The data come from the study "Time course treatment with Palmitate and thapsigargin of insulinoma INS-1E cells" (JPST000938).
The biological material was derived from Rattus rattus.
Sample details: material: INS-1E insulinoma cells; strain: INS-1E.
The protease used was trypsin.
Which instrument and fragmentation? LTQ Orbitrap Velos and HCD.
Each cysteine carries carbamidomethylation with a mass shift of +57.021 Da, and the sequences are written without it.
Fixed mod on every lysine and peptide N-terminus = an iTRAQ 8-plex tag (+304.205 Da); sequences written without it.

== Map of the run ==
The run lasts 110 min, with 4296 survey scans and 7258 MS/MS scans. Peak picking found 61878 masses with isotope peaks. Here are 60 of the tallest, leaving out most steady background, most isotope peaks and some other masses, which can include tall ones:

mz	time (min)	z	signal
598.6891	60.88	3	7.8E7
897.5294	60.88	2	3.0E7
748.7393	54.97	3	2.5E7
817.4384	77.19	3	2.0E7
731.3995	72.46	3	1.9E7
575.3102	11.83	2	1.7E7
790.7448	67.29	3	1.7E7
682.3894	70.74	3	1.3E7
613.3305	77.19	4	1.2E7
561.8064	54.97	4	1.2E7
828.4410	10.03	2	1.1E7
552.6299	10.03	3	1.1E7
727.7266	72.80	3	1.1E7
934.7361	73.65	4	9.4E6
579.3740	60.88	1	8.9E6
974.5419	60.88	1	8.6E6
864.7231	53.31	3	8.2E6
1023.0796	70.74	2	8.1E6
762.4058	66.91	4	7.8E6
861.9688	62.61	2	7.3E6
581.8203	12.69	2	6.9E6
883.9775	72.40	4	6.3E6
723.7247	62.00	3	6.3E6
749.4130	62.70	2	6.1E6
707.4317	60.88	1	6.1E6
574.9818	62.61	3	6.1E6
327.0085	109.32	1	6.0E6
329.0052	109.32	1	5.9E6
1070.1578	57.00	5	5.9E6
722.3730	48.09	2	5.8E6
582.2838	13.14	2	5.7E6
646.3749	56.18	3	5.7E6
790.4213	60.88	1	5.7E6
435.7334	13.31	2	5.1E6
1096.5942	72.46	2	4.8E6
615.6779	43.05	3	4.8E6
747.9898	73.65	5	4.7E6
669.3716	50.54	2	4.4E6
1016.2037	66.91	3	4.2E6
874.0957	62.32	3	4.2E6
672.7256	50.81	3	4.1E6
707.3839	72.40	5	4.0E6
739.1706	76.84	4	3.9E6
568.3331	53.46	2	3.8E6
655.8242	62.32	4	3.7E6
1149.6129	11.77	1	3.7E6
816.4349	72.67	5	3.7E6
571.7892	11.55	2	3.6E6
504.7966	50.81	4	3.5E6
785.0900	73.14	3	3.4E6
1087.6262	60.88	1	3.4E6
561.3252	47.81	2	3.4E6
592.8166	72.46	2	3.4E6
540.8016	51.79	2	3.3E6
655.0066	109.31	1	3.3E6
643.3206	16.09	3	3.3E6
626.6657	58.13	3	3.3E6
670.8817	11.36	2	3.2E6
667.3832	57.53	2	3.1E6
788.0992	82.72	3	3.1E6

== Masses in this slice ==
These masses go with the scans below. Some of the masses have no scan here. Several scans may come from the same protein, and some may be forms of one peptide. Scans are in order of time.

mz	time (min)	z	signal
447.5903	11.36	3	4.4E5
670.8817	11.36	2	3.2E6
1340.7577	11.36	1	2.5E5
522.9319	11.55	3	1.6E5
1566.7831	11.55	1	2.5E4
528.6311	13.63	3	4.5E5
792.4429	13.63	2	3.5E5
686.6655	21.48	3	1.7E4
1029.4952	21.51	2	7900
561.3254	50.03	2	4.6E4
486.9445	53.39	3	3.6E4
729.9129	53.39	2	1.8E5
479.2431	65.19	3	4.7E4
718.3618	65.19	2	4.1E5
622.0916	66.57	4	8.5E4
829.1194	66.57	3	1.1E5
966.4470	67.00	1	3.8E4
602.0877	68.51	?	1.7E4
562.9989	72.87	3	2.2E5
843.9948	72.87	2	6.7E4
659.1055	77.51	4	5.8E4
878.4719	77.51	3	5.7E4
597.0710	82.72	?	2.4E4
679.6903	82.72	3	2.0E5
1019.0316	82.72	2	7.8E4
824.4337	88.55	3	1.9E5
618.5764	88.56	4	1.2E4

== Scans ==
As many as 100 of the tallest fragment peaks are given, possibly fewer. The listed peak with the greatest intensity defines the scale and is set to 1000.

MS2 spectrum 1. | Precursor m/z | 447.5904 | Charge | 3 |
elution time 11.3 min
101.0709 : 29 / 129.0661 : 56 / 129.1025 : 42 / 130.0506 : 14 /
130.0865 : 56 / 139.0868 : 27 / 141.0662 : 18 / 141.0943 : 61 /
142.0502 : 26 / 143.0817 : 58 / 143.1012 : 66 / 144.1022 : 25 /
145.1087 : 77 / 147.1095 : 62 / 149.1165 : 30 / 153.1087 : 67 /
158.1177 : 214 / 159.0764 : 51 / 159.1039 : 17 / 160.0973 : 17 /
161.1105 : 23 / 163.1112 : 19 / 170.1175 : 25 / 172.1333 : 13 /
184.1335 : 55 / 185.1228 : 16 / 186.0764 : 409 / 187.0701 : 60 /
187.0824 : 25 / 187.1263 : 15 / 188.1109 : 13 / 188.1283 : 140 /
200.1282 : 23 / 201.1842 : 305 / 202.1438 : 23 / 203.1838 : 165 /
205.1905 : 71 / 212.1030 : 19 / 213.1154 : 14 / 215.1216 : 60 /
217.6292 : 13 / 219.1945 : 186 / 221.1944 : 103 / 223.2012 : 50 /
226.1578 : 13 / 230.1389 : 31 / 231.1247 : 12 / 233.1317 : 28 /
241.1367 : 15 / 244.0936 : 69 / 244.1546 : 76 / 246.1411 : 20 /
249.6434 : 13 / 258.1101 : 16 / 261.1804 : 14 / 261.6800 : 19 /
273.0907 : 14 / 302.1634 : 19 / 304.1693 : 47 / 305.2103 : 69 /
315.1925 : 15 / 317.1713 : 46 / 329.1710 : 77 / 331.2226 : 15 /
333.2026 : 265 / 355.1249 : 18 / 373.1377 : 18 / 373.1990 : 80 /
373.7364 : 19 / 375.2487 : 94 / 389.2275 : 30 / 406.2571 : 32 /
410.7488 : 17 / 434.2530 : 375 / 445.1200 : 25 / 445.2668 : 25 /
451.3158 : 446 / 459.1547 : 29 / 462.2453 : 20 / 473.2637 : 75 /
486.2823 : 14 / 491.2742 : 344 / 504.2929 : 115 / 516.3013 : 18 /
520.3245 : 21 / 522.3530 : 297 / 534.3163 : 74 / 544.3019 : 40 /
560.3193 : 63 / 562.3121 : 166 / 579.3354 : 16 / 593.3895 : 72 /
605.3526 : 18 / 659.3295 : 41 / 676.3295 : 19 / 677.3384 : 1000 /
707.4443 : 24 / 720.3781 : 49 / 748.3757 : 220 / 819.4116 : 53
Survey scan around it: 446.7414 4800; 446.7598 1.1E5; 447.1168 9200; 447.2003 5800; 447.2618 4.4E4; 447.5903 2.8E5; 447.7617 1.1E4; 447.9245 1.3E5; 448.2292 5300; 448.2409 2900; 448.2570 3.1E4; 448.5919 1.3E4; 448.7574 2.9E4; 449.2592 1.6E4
Putative peptide: EGADAAAK (confidence 0.99)
Protein: Dynactin subunit 1 (Dctn1, P28023, Rattus norvegicus)
Peaks accounted for: 451.3158 [y1 +K], 522.3530 [y2 +A], 261.6800 [y2(2+)], 593.3895 [y3 +A], 434.2530 [b1 +E], 491.2742 [b2 +G], 562.3121 [b3 +A], 677.3384 [b4 +D], 748.3757 [b5 +A], 819.4116 [b6 +A], 473.2637 [b2-18], 544.3019 [b3-18], 659.3295 [b4-18], 406.2571 [a1], 534.3163 [a3], 720.3781 [a5], 101.0709 [int(GA-28)], 129.0661 [int(GA)], 143.0817 [int(AA)], 159.0764 [int(AD-28)], 187.0701 [int(AD)], 244.0936 [int(GAD)], 258.1101 [int(ADA)], 305.2103 [tag ion]

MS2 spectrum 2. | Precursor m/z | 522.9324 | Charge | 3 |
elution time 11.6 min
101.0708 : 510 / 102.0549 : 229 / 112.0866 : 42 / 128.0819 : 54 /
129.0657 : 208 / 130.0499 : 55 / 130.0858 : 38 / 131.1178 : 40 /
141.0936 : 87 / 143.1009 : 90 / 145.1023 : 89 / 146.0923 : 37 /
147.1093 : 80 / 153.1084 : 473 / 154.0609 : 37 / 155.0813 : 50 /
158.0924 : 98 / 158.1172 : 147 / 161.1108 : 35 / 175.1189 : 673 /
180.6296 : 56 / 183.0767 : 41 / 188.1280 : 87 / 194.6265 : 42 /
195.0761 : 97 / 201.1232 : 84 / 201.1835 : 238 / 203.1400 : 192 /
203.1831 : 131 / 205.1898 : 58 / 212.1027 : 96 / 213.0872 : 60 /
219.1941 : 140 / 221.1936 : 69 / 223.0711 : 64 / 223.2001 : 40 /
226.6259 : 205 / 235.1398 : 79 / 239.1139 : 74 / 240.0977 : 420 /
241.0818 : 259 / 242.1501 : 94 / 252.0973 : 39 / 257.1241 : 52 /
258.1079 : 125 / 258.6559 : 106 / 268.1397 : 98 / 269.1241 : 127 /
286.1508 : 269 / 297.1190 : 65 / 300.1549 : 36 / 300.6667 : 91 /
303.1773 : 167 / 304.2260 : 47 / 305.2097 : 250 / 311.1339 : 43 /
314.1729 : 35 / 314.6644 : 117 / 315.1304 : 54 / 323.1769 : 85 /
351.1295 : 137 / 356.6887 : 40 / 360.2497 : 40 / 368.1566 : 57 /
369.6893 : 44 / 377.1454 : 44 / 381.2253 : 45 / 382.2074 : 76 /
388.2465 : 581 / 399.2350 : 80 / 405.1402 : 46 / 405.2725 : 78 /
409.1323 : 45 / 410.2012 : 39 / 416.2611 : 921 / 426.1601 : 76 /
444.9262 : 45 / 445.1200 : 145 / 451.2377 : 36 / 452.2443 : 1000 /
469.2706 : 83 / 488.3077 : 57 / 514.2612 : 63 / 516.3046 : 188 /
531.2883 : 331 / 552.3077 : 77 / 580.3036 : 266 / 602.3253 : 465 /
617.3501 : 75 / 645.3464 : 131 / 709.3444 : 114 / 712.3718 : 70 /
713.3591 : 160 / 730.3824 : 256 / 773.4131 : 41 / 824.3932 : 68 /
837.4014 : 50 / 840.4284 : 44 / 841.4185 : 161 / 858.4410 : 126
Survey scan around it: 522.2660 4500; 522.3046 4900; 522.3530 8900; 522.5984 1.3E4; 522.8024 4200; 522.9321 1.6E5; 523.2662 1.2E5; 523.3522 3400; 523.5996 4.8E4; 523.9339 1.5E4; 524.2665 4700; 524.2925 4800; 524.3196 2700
Putative peptide: M(ox)QEQQADLQR (confidence 0.99)
Protein: Dynactin subunit 1 (Dctn1, P28023, Rattus norvegicus)
Peaks accounted for: 175.1189 [y1 +R], 303.1773 [y2 +Q], 416.2611 [y3 +L], 531.2883 [y4 +D], 602.3253 [y5 +A], 730.3824 [y6 +Q], 858.4410 [y7 +Q], 452.2443 [b1 +M(ox)], 580.3036 [b2 +Q], 709.3444 [b3 +E], 837.4014 [b4 +Q], 158.0924 [y1-17], 286.1508 [y2-17], 399.2350 [y3-17], 514.2612 [y4-17], 712.3718 [y6-18], 713.3591 [y6-17], 356.6887 [y6-18(2+)], 840.4284 [y7-18], 841.4185 [y7-17], 516.3046 [b2-64], 645.3464 [b3-64], 773.4131 [b4-64], 552.3077 [a2], 300.1549 [int(ADL)], 315.1304 [int(QAD)], 101.0708 [Q immonium], 102.0549 [E immonium], 112.0866 [R-17 immonium], 305.2097 [tag ion]

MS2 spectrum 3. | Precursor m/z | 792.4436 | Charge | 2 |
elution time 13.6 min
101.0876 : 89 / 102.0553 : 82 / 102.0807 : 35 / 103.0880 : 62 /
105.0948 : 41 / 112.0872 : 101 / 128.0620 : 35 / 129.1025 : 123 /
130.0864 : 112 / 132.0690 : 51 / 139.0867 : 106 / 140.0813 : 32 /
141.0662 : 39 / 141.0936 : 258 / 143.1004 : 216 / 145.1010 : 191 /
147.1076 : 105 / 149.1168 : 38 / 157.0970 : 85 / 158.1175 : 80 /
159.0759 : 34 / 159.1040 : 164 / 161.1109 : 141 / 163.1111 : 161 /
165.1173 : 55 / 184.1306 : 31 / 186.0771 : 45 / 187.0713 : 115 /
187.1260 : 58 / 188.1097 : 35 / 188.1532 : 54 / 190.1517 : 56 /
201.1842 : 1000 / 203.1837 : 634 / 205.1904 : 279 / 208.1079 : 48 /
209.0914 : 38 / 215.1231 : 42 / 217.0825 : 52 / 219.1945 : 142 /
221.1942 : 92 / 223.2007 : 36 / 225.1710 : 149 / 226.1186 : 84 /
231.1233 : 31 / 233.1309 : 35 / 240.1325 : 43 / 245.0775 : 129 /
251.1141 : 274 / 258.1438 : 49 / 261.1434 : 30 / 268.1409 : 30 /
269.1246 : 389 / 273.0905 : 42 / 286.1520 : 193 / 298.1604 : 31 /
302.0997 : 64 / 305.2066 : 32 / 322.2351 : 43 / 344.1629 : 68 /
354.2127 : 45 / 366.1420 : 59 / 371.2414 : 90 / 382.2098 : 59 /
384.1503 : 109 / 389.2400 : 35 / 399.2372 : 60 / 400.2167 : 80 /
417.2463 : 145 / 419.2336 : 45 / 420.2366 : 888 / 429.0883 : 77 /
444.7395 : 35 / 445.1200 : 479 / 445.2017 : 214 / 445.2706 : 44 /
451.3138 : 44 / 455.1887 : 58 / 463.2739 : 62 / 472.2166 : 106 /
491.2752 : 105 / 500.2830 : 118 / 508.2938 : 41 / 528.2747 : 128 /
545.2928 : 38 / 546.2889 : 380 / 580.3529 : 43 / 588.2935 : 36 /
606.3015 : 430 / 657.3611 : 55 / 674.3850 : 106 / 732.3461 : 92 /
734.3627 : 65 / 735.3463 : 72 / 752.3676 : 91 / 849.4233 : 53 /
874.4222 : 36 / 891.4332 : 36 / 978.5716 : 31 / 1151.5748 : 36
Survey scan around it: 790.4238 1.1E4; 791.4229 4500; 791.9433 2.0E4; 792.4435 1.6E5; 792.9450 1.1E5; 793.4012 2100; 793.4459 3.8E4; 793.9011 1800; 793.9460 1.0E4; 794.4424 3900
Putative peptide: DADERIEK (confidence 0.99)
Protein: Dynactin subunit 1 (Dctn1, P28023, Rattus norvegicus)
Peaks accounted for: 451.3138 [y1 +K], 580.3529 [y2 +E], 978.5716 [y5 +ERI], 420.2366 [b1 +D], 491.2752 [b2 +A], 606.3015 [b3 +D], 735.3463 [b4 +E], 891.4332 [b5 +R], 588.2935 [b3-18], 874.4222 [b5-17], 463.2739 [a2], 102.0553 [E immonium], 112.0872 [R-17 immonium], 305.2066 [tag ion]

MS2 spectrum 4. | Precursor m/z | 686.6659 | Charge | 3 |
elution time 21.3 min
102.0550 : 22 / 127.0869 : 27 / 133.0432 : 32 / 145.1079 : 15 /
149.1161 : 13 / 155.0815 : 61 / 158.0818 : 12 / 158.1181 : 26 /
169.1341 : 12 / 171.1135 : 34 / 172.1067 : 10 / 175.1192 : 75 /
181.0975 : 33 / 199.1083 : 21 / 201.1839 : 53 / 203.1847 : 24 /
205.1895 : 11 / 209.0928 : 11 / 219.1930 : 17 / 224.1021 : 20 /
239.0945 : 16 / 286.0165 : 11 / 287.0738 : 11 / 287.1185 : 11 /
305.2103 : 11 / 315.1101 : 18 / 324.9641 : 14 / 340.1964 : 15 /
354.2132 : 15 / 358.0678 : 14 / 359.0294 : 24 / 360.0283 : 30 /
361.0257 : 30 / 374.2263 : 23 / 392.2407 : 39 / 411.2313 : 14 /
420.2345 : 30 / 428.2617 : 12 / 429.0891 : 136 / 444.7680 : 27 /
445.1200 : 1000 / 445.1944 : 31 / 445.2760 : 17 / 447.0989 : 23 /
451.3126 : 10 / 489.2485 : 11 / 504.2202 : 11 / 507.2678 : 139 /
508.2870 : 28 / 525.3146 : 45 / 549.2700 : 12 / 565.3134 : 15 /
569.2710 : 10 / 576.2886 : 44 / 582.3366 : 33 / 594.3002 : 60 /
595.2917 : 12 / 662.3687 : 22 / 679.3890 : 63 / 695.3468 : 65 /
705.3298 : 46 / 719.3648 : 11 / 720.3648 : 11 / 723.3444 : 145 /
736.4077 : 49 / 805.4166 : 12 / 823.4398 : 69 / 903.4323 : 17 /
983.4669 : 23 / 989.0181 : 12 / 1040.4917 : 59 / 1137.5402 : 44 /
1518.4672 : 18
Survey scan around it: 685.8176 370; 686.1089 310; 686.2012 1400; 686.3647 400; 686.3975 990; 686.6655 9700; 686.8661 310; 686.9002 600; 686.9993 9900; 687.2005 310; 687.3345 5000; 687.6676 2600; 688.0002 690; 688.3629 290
Putative peptide: SDSEPTPGCSGPGPGPVR (confidence 0.99)
Protein: tRNA-splicing endonuclease subunit SEN15 (Tsen15, A6ICT4, Rattus norvegicus)
Peaks accounted for: 175.1192 [y1 +R], 428.2617 [y4 +GPV], 525.3146 [y5 +P], 582.3366 [y6 +G], 679.3890 [y7 +P], 340.1964 [y7(2+)], 736.4077 [y8 +G], 823.4398 [y9 +S], 983.4669 [y10 +C], 1040.4917 [y11 +G], 1137.5402 [y12 +P], 569.2710 [y12(2+)], 392.2407 [b1 +S], 507.2678 [b2 +D], 594.3002 [b3 +S], 723.3444 [b4 +E], 354.2132 [y3-17], 411.2313 [y4-17], 508.2870 [y5-17], 565.3134 [y6-17], 662.3687 [y7-17], 805.4166 [y9-18], 576.2886 [b3-18], 705.3298 [b4-18], 903.4323 [b6-18], 695.3468 [a4], 315.1101 [int(PGC)], 102.0550 [E immonium], 133.0432 [C(cam) immonium], 305.2103 [tag ion]

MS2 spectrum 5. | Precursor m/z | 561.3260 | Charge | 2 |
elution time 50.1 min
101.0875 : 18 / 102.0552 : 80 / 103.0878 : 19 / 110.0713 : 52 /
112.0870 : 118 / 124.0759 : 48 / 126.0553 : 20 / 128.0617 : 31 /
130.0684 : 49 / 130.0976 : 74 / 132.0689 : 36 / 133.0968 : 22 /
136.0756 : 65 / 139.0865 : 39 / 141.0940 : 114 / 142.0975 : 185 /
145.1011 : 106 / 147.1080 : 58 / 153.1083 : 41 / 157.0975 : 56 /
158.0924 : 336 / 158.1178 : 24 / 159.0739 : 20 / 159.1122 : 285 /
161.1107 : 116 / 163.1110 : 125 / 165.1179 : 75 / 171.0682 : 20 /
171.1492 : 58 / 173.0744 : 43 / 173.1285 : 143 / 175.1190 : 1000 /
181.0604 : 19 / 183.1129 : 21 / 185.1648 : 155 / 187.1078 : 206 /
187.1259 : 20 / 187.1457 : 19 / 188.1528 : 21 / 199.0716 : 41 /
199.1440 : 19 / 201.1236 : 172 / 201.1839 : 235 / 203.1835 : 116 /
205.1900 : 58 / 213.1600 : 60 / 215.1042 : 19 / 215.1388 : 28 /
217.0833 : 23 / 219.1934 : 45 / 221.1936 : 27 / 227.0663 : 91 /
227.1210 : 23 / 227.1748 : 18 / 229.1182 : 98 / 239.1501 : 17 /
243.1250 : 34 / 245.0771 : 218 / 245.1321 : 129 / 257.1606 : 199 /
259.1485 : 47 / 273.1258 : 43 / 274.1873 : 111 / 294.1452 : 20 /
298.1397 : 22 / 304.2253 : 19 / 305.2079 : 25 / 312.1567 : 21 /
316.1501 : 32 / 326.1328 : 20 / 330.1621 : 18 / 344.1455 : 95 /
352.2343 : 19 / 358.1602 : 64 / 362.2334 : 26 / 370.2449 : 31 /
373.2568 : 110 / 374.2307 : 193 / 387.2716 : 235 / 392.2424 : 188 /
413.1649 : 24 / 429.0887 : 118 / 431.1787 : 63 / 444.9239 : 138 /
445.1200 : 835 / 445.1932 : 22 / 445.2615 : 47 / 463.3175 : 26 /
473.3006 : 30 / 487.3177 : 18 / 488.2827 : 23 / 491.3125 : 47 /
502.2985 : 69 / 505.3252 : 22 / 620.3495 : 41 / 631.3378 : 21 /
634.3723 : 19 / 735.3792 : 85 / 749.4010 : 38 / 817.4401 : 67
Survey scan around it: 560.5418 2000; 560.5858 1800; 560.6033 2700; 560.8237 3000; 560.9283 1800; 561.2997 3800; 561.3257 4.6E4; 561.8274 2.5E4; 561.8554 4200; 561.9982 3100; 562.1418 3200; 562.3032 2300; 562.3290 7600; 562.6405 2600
Putative peptide: SVEDLVR (confidence 0.90)
Protein: Endonuclease/exonuclease/phosphatase family domain-containing protein 1 (Eepd1, Q5XI74, Rattus norvegicus)
Peaks accounted for: 175.1190 [y1 +R], 274.1873 [y2 +V], 387.2716 [y3 +L], 502.2985 [y4 +D], 631.3378 [y5 +E], 392.2424 [b1 +S], 491.3125 [b2 +V], 620.3495 [b3 +E], 735.3792 [b4 +D], 158.0924 [y1-17], 257.1606 [y2-17], 370.2449 [y3-17], 473.3006 [b2-18], 463.3175 [a2], 326.1328 [int(VED-18)], 344.1455 [int(VED)], 358.1602 [int(EDL)], 102.0552 [E immonium], 112.0870 [R-17 immonium], 305.2079 [tag ion]

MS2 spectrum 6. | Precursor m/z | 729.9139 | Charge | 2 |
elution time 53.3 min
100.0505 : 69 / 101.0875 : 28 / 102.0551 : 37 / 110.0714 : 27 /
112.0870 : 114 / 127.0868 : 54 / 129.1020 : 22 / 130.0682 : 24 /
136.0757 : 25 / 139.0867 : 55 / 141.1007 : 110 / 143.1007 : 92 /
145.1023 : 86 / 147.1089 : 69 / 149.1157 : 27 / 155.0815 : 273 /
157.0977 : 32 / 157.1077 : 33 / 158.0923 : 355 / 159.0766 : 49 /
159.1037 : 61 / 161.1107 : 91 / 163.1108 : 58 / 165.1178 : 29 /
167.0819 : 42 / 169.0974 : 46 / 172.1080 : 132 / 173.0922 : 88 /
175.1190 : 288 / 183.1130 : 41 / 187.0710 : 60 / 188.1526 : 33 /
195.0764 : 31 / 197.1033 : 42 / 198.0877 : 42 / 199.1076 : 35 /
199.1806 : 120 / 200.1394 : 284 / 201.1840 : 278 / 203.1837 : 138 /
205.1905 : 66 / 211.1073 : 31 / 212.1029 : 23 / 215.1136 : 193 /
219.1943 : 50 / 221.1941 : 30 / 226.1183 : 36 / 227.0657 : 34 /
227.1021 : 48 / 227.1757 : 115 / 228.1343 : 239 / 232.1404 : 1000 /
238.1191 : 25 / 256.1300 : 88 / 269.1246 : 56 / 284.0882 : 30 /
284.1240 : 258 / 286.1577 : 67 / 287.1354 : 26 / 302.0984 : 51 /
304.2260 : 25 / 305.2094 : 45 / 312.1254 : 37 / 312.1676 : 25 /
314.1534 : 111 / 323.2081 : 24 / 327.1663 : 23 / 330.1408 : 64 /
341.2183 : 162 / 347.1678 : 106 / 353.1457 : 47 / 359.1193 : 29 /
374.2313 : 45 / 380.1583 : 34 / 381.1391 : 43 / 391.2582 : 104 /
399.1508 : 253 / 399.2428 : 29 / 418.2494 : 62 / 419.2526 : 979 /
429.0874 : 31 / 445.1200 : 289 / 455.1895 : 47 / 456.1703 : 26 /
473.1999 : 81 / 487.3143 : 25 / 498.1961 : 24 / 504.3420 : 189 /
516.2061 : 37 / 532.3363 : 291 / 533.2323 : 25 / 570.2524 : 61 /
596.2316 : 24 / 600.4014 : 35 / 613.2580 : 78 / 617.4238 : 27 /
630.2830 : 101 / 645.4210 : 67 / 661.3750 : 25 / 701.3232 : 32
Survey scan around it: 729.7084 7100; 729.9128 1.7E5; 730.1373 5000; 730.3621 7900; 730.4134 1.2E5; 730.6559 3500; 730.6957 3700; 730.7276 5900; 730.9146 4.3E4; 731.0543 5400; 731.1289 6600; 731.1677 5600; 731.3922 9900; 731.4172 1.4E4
Putative peptide: NLILAPGEDGR (confidence 0.99)
Protein: Neurofascin (Nfasc, P97685, Rattus norvegicus)
Peaks accounted for: 175.1190 [y1 +R], 232.1404 [y2 +G], 347.1678 [y3 +D], 533.2323 [y5 +GE], 630.2830 [y6 +P], 701.3232 [y7 +A], 419.2526 [b1 +N], 532.3363 [b2 +L], 645.4210 [b3 +I], 157.1077 [y1-18], 158.0923 [y1-17], 215.1136 [y2-17], 330.1408 [y3-17], 516.2061 [y5-17], 613.2580 [y6-17], 391.2582 [a1], 504.3420 [a2], 617.4238 [a3], 127.0868 [int(PG-28)], 141.1007 [int(AP-28)], 155.0815 [int(PG)], 159.0766 [int(GE-28)], 169.0974 [int(AP)], 187.0710 [int(GE)], 199.1806 [int(LI-28)], 226.1183 [int(APG)], 227.1757 [int(LI)], 284.0882 [int(GED-18)], 284.1240 [int(PGE)], 302.0984 [int(GED)], 359.1193 [int(GEDG)], 399.1508 [int(PGED)], 456.1703 [int(PGEDG)], 102.0551 [E immonium], 112.0870 [R-17 immonium], 305.2094 [tag ion]

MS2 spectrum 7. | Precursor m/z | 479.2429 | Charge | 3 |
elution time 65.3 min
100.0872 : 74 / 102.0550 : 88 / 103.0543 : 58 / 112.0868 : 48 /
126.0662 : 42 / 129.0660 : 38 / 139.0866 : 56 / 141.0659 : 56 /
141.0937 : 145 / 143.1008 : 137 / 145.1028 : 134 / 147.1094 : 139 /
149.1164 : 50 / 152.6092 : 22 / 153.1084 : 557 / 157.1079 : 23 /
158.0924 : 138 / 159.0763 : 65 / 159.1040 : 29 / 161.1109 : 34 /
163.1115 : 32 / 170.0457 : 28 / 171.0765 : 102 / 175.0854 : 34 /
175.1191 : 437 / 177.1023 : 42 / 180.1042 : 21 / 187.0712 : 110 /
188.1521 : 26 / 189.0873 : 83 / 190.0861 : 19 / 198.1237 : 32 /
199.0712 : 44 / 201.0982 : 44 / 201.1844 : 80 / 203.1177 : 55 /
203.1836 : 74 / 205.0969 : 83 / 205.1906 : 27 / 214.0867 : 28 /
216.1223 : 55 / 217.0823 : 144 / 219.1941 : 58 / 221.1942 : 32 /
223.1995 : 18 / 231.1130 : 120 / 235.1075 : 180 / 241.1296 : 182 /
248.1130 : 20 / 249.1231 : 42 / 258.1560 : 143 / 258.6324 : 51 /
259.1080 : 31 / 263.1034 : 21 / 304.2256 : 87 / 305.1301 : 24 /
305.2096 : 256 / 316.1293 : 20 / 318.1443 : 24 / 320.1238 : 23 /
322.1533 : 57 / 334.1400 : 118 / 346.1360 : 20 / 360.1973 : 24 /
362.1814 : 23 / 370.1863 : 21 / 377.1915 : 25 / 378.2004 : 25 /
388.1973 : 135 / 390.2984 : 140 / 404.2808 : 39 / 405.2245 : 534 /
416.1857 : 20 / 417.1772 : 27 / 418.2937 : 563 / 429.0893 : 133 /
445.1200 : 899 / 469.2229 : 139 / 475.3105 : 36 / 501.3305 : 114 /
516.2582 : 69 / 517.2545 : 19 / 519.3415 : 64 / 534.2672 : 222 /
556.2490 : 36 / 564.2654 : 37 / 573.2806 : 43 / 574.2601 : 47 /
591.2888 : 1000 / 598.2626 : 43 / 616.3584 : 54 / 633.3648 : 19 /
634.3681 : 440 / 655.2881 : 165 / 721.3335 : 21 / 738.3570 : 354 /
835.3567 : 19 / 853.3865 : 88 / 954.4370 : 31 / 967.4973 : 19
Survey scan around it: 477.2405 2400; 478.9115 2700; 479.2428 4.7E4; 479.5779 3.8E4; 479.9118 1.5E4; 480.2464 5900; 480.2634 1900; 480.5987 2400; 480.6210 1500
Putative peptide: ITDFGEFM(ox)R (confidence 0.99)
Protein: Integrator complex subunit 13 (Ints13, A0A8I5ZWB2, Rattus norvegicus)
Peaks accounted for: 175.1191 [y1 +R], 322.1533 [y2 +M(ox)], 469.2229 [y3 +F], 598.2626 [y4 +E], 655.2881 [y5 +G], 418.2937 [b1 +I], 519.3415 [b2 +T], 634.3681 [b3 +D], 967.4973 [b6 +FGE], 157.1079 [y1-18], 158.0924 [y1-17], 258.1560 [y2-64], 305.1301 [y2-17], 405.2245 [y3-64], 534.2672 [y4-64], 591.2888 [y5-64], 738.3570 [y6-64], 853.3865 [y7-64], 954.4370 [y8-64], 501.3305 [b2-18], 616.3584 [b3-18], 390.2984 [a1], 316.1293 [int(FGE-18)], 320.1238 [int(DFG)], 334.1400 [int(FGE)], 102.0550 [E immonium], 112.0868 [R-17 immonium], 305.2096 [tag ion]

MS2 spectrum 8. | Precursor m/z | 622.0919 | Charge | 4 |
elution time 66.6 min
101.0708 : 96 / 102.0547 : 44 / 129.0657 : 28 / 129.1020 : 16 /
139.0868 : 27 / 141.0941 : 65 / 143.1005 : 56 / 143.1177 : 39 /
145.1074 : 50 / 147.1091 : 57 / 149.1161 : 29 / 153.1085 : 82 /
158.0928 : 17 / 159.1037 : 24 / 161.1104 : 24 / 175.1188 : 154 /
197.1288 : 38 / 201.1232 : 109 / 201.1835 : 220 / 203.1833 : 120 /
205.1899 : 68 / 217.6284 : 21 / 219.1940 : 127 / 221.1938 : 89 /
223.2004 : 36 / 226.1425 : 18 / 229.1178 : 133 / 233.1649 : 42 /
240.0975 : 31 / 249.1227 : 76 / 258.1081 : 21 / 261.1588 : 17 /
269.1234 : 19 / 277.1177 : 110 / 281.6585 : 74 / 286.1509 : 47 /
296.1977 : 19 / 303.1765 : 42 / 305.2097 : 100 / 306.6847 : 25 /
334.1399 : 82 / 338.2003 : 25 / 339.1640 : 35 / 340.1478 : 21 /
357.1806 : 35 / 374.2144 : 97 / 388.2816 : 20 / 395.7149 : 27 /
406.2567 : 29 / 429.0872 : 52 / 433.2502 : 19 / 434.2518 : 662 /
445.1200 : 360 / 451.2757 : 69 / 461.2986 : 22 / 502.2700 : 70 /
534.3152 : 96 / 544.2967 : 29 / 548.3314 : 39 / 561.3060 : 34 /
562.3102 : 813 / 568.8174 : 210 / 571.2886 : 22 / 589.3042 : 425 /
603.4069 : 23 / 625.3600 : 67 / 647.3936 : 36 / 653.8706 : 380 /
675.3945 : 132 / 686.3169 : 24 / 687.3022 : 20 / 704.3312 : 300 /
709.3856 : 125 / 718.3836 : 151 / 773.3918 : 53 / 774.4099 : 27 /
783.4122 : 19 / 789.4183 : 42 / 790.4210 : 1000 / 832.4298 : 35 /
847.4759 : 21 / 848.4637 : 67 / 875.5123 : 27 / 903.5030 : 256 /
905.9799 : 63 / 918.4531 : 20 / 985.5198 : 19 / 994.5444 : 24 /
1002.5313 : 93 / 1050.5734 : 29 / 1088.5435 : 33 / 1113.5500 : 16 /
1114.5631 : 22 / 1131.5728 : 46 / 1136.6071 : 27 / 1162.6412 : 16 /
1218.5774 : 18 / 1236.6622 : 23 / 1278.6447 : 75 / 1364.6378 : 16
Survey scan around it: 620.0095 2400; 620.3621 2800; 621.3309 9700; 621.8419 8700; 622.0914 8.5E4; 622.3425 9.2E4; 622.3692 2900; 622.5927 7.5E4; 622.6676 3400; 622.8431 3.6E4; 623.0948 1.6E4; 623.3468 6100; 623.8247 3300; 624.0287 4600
Putative peptide: EQIDIFEGIKDSQAQR (confidence 0.99)
Protein: Succinate--CoA ligase [GDP-forming] subunit beta, mitochondrial (Suclg2, A0A8I6AHY6, Rattus norvegicus)
Peaks accounted for: 175.1188 [y1 +R], 303.1765 [y2 +Q], 374.2144 [y3 +A], 502.2700 [y4 +Q], 589.3042 [y5 +S], 704.3312 [y6 +D], 568.8174 [y7(2+) +K], 625.3600 [y8(2+) +I], 653.8706 [y9(2+) +G], 718.3836 [y10(2+) +E], 848.4637 [y12(2+) +IF], 905.9799 [y13(2+) +D], 434.2518 [b1 +E], 562.3102 [b2 +Q], 675.3945 [b3 +I], 790.4210 [b4 +D], 903.5030 [b5 +I], 1050.5734 [b6 +F], 158.0928 [y1-17], 286.1509 [y2-17], 357.1806 [y3-17], 571.2886 [y5-18], 686.3169 [y6-18], 687.3022 [y6-17], 709.3856 [y10-18(2+)], 783.4122 [y11-17(2+)], 544.2967 [b2-18], 773.3918 [b4-17], 406.2567 [a1], 534.3152 [a2], 647.3936 [a3], 875.5123 [a5], 201.1232 [int(ID-28)], 229.1178 [int(ID)], 233.1649 [int(IF-28)], 249.1227 [int(FE-28)], 261.1588 [int(IF)], 277.1177 [int(FE)], 334.1399 [int(FEG)], 548.3314 [int(KD)], 603.4069 [int(GIK)], 101.0708 [Q immonium], 102.0547 [E immonium], 305.2097 [tag ion]

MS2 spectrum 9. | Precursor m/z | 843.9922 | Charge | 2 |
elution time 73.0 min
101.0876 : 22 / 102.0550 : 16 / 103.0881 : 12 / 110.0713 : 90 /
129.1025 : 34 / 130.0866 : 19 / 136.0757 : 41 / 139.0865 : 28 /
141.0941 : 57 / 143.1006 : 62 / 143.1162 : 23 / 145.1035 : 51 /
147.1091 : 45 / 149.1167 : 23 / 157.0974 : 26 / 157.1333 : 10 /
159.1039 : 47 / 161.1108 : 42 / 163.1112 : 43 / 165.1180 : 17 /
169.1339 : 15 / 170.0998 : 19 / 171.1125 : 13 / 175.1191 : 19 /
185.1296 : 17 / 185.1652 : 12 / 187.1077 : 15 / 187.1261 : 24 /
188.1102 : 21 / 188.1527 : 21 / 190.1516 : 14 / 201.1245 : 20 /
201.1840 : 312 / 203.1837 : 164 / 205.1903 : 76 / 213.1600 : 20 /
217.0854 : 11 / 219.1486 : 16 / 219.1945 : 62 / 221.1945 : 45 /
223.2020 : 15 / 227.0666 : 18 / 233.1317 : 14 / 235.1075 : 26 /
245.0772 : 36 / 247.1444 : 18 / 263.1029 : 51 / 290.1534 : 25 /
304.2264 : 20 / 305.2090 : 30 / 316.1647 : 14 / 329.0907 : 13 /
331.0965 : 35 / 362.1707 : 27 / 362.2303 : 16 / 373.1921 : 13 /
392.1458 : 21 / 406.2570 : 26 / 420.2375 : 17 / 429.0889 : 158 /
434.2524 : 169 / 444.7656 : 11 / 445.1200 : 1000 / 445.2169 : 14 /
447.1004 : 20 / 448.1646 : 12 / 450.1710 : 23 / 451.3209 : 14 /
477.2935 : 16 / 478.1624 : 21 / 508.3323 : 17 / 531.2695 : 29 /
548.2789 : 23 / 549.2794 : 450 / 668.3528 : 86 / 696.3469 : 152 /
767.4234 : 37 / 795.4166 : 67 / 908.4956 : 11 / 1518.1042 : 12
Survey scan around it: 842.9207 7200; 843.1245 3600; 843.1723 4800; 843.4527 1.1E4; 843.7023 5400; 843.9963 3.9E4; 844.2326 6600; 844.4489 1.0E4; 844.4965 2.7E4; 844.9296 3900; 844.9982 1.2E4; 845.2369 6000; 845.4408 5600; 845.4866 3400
Putative peptide: EDFVLAVTGK (confidence 0.99)
Protein: Nuclear factor 1 (Nfic, A0A8I5Y8C6, Rattus norvegicus)
Peaks accounted for: 451.3209 [y1 +K], 508.3323 [y2 +G], 434.2524 [b1 +E], 549.2794 [b2 +D], 696.3469 [b3 +F], 795.4166 [b4 +V], 908.4956 [b5 +L], 531.2695 [b2-18], 406.2570 [a1], 668.3528 [a3], 767.4234 [a4], 362.1707 [int(DFV)], 102.0550 [E immonium], 305.2090 [tag ion]

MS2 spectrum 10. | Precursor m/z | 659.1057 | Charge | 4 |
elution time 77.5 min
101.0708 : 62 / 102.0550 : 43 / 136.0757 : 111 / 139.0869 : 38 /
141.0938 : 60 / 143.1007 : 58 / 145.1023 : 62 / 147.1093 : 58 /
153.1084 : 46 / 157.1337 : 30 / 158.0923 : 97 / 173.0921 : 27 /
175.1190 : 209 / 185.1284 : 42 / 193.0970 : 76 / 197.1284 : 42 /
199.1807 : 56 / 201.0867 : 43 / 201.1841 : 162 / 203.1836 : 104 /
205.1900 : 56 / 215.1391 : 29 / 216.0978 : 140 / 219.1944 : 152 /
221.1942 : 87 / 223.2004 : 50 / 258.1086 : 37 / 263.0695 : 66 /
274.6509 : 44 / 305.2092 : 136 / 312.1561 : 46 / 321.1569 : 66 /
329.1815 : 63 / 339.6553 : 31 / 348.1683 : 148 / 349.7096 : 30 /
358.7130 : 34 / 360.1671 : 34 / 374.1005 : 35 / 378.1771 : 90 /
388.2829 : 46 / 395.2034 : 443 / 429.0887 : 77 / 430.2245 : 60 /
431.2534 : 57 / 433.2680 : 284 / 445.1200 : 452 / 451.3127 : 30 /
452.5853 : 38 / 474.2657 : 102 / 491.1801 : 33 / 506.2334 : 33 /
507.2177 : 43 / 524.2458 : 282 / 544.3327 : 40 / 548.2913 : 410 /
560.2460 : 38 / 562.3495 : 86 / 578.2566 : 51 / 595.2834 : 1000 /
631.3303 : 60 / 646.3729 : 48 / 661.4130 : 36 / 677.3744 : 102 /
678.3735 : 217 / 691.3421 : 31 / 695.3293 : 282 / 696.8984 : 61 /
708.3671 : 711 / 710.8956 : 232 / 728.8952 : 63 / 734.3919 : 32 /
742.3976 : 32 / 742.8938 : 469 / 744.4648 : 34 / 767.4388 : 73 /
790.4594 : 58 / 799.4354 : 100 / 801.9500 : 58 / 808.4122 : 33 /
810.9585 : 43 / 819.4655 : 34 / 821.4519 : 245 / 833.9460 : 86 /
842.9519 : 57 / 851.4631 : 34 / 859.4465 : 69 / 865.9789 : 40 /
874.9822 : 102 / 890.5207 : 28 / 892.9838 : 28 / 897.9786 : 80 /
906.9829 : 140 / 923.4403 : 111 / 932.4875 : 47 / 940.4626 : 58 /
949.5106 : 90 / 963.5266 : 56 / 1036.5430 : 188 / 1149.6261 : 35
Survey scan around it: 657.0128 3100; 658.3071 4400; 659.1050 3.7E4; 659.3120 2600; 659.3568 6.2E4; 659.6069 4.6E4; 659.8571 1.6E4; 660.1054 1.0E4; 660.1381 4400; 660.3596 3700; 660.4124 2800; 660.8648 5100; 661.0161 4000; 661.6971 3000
Putative peptide: QDM(ox)LDKEISQLIAEGYR (confidence 0.99)
Protein: DNA repair protein SWI5 homolog (Swi5, Q63ZV7, Rattus norvegicus)
Peaks accounted for: 175.1190 [y1 +R], 395.2034 [y3 +GY], 524.2458 [y4 +E], 595.2834 [y5 +A], 708.3671 [y6 +I], 821.4519 [y7 +L], 949.5106 [y8 +Q], 1036.5430 [y9 +S], 1149.6261 [y10 +I], 734.3919 [y16(3+)], 433.2680 [b1 +Q], 548.2913 [b2 +D], 695.3293 [b3 +M(ox)], 808.4122 [b4 +L], 923.4403 [b5 +D], 678.3735 [b6(2+) +K], 742.8938 [b7(2+) +E], 799.4354 [b8(2+) +I], 842.9519 [b9(2+) +S], 906.9829 [b10(2+) +Q], 963.5266 [b11(2+) +L], 158.0923 [y1-17], 321.1569 [y2-17], 378.1771 [y3-17], 506.2334 [y4-18], 507.2177 [y4-17], 578.2566 [y5-17], 691.3421 [y6-17], 932.4875 [y8-17], 631.3303 [y11-17(2+)], 859.4465 [b5-64], 833.9460 [b9-18(2+)], 897.9786 [b10-18(2+)], 157.1337 [int(IA-28)], 173.0921 [int(AE-28)], 185.1284 [int(IA)], 201.0867 [int(AE)], 216.0978 [int(SQ)], 258.1086 [int(AEG)], 263.0695 [int(DM(ox))], 329.1815 [int(ISQ)], 491.1801 [int(DM(ox)LD)], 544.3327 [int(KE-18)], 562.3495 [int(KE)], 661.4130 [int(LDK)], 677.3744 [int(DKE)], 790.4594 [int(LDKE)], 101.0708 [Q immonium], 102.0550 [E immonium], 136.0757 [Y immonium], 305.2092 [tag ion]

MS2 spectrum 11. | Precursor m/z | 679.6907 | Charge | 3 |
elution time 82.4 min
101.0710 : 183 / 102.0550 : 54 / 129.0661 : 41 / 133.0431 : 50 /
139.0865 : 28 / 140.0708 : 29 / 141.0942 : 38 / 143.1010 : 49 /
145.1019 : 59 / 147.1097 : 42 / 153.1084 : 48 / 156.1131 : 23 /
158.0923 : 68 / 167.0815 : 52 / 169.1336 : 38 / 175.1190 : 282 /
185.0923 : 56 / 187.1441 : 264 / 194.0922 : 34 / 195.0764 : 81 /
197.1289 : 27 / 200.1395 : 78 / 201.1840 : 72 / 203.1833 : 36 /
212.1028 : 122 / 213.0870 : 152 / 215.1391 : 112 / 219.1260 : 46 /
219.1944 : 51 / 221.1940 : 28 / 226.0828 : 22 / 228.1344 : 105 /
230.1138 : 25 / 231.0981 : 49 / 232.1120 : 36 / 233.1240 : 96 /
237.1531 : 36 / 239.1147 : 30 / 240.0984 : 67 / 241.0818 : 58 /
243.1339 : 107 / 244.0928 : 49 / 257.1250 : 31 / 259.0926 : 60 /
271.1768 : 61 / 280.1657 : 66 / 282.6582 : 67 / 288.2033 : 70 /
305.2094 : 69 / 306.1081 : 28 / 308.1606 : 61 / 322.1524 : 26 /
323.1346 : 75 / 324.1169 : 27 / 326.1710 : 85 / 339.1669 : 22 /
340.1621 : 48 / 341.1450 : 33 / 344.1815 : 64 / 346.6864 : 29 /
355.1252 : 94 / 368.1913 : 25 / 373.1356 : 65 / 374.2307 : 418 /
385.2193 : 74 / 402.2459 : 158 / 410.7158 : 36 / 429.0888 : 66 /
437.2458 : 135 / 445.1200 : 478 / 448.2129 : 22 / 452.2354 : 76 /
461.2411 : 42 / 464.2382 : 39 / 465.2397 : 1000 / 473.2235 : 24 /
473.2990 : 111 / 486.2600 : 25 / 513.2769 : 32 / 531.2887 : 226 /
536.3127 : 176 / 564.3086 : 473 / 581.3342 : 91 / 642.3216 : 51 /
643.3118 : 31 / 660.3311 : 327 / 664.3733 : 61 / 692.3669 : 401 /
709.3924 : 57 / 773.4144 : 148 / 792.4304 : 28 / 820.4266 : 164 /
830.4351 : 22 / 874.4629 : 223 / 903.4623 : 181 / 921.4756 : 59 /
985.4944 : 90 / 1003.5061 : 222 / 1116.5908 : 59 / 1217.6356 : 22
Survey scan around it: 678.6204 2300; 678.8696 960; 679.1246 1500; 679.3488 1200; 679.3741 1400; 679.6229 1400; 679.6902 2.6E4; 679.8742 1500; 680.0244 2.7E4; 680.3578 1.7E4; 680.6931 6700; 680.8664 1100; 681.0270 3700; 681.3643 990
Putative peptide: CVQQTIETIEENIR (confidence 0.99)
Protein: Endoplasmic reticulum aminopeptidase 1 (Erap1, Q9JJ22, Rattus norvegicus)
Peaks accounted for: 175.1190 [y1 +R], 288.2033 [y2 +I], 402.2459 [y3 +N], 531.2887 [y4 +E], 660.3311 [y5 +E], 773.4144 [y6 +I], 874.4629 [y7 +T], 1003.5061 [y8 +E], 1116.5908 [y9 +I], 1217.6356 [y10 +T], 465.2397 [b1 +C], 564.3086 [b2 +V], 692.3669 [b3 +Q], 820.4266 [b4 +Q], 921.4756 [b5 +T], 158.0923 [y1-17], 271.1768 [y2-17], 385.2193 [y3-17], 513.2769 [y4-18], 642.3216 [y5-18], 322.1524 [y5-17(2+)], 985.4944 [y8-18], 903.4623 [b5-18], 437.2458 [a1], 536.3127 [a2], 664.3733 [a3], 792.4304 [a4], 187.1441 [int(TI-28)], 197.1289 [int(TI-18)], 200.1395 [int(VQ-28)], 212.1028 [int(QT-18)], 213.0870 [int(ET-18)], 215.1391 [int(TI)], 226.0828 [int(EN-18)], 228.1344 [int(VQ)], 230.1138 [int(QT)], 231.0981 [int(ET)], 241.0818 [int(EE-18)], 243.1339 [int(IE)], 244.0928 [int(EN)], 257.1250 [int(QQ)], 259.0926 [int(EE)], 326.1710 [int(TIE-18)], 344.1815 [int(TIE)], 355.1252 [int(EEN-18)], 373.1356 [int(EEN)], 473.2235 [int(ETIE)], 101.0710 [Q immonium], 102.0550 [E immonium], 133.0431 [C(cam) immonium], 305.2094 [tag ion]

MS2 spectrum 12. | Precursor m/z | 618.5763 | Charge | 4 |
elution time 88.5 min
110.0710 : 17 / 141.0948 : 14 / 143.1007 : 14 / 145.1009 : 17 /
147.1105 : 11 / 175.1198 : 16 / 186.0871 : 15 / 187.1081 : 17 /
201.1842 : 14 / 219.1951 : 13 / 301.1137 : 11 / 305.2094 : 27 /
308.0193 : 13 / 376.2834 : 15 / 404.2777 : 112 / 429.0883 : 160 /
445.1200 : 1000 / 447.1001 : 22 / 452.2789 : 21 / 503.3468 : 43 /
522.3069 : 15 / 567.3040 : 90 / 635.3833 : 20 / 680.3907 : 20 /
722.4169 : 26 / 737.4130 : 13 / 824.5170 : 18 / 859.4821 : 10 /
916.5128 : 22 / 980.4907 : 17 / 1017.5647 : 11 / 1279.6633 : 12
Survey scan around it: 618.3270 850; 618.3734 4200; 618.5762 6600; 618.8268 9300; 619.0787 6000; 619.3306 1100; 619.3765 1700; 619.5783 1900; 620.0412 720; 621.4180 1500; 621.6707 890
Putative peptide: FDLGQDVIDFTGHSLALYR (confidence 0.99)
Protein: Rab GDP dissociation inhibitor beta (Gdi2, P50399, Rattus norvegicus)
Peaks accounted for: 175.1198 [y1 +R], 522.3069 [y4 +ALY], 635.3833 [y5 +L], 722.4169 [y6 +S], 859.4821 [y7 +H], 916.5128 [y8 +G], 1017.5647 [y9 +T], 1279.6633 [y11 +DF], 452.2789 [b1 +F], 567.3040 [b2 +D], 680.3907 [b3 +L], 737.4130 [b4 +G], 980.4907 [b6 +QD], 110.0710 [H immonium], 305.2094 [tag ion]

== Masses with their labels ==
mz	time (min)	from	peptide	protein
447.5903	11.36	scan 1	EGADAAAK	Dctn1
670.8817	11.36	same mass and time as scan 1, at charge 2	EGADAAAK	Dctn1
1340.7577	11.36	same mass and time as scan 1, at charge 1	EGADAAAK	Dctn1
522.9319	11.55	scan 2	M(ox)QEQQADLQR	Dctn1
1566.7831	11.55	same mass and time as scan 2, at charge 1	M(ox)QEQQADLQR	Dctn1
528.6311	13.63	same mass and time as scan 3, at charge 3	DADERIEK	Dctn1
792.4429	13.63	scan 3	DADERIEK	Dctn1
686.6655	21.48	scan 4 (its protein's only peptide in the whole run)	SDSEPTPGCSGPGPGPVR	Tsen15 (rests on one peptide)
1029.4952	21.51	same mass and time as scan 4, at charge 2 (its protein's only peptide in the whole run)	SDSEPTPGCSGPGPGPVR	Tsen15 (rests on one peptide)
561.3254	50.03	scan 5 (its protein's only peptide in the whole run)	SVEDLVR	Eepd1 (rests on one peptide)
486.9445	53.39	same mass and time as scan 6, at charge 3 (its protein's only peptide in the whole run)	NLILAPGEDGR	Nfasc (rests on one peptide)
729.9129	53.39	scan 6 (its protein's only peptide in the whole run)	NLILAPGEDGR	Nfasc (rests on one peptide)
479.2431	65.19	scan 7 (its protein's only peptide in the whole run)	ITDFGEFM(ox)R	Ints13 (rests on one peptide)
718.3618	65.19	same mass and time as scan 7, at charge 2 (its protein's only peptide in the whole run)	ITDFGEFM(ox)R	Ints13 (rests on one peptide)
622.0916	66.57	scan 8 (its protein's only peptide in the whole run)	EQIDIFEGIKDSQAQR	Suclg2 (rests on one peptide)
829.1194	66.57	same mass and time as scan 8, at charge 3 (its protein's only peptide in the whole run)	EQIDIFEGIKDSQAQR	Suclg2 (rests on one peptide)
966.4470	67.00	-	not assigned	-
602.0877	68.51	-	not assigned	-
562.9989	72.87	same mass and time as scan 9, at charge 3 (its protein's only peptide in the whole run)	EDFVLAVTGK	Nfic (rests on one peptide)
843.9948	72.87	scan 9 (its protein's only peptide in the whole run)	EDFVLAVTGK	Nfic (rests on one peptide)
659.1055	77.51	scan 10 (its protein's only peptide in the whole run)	QDM(ox)LDKEISQLIAEGYR	Swi5 (rests on one peptide)
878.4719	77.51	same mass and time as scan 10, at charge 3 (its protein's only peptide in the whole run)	QDM(ox)LDKEISQLIAEGYR	Swi5 (rests on one peptide)
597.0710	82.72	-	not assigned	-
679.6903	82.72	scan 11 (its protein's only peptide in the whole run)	CVQQTIETIEENIR	Erap1 (rests on one peptide)
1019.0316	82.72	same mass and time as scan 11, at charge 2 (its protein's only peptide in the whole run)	CVQQTIETIEENIR	Erap1 (rests on one peptide)
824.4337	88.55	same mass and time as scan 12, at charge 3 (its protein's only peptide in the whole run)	FDLGQDVIDFTGHSLALYR	Gdi2 (rests on one peptide)
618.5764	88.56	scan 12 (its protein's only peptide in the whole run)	FDLGQDVIDFTGHSLALYR	Gdi2 (rests on one peptide)

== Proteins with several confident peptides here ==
- Scans 1, 2 and 3: 3 peptides of Dynactin subunit 1 (Dctn1, P28023, Rattus norvegicus). These scans cover residues 120-127, 265-274 and 985-992 of its 1280 residues.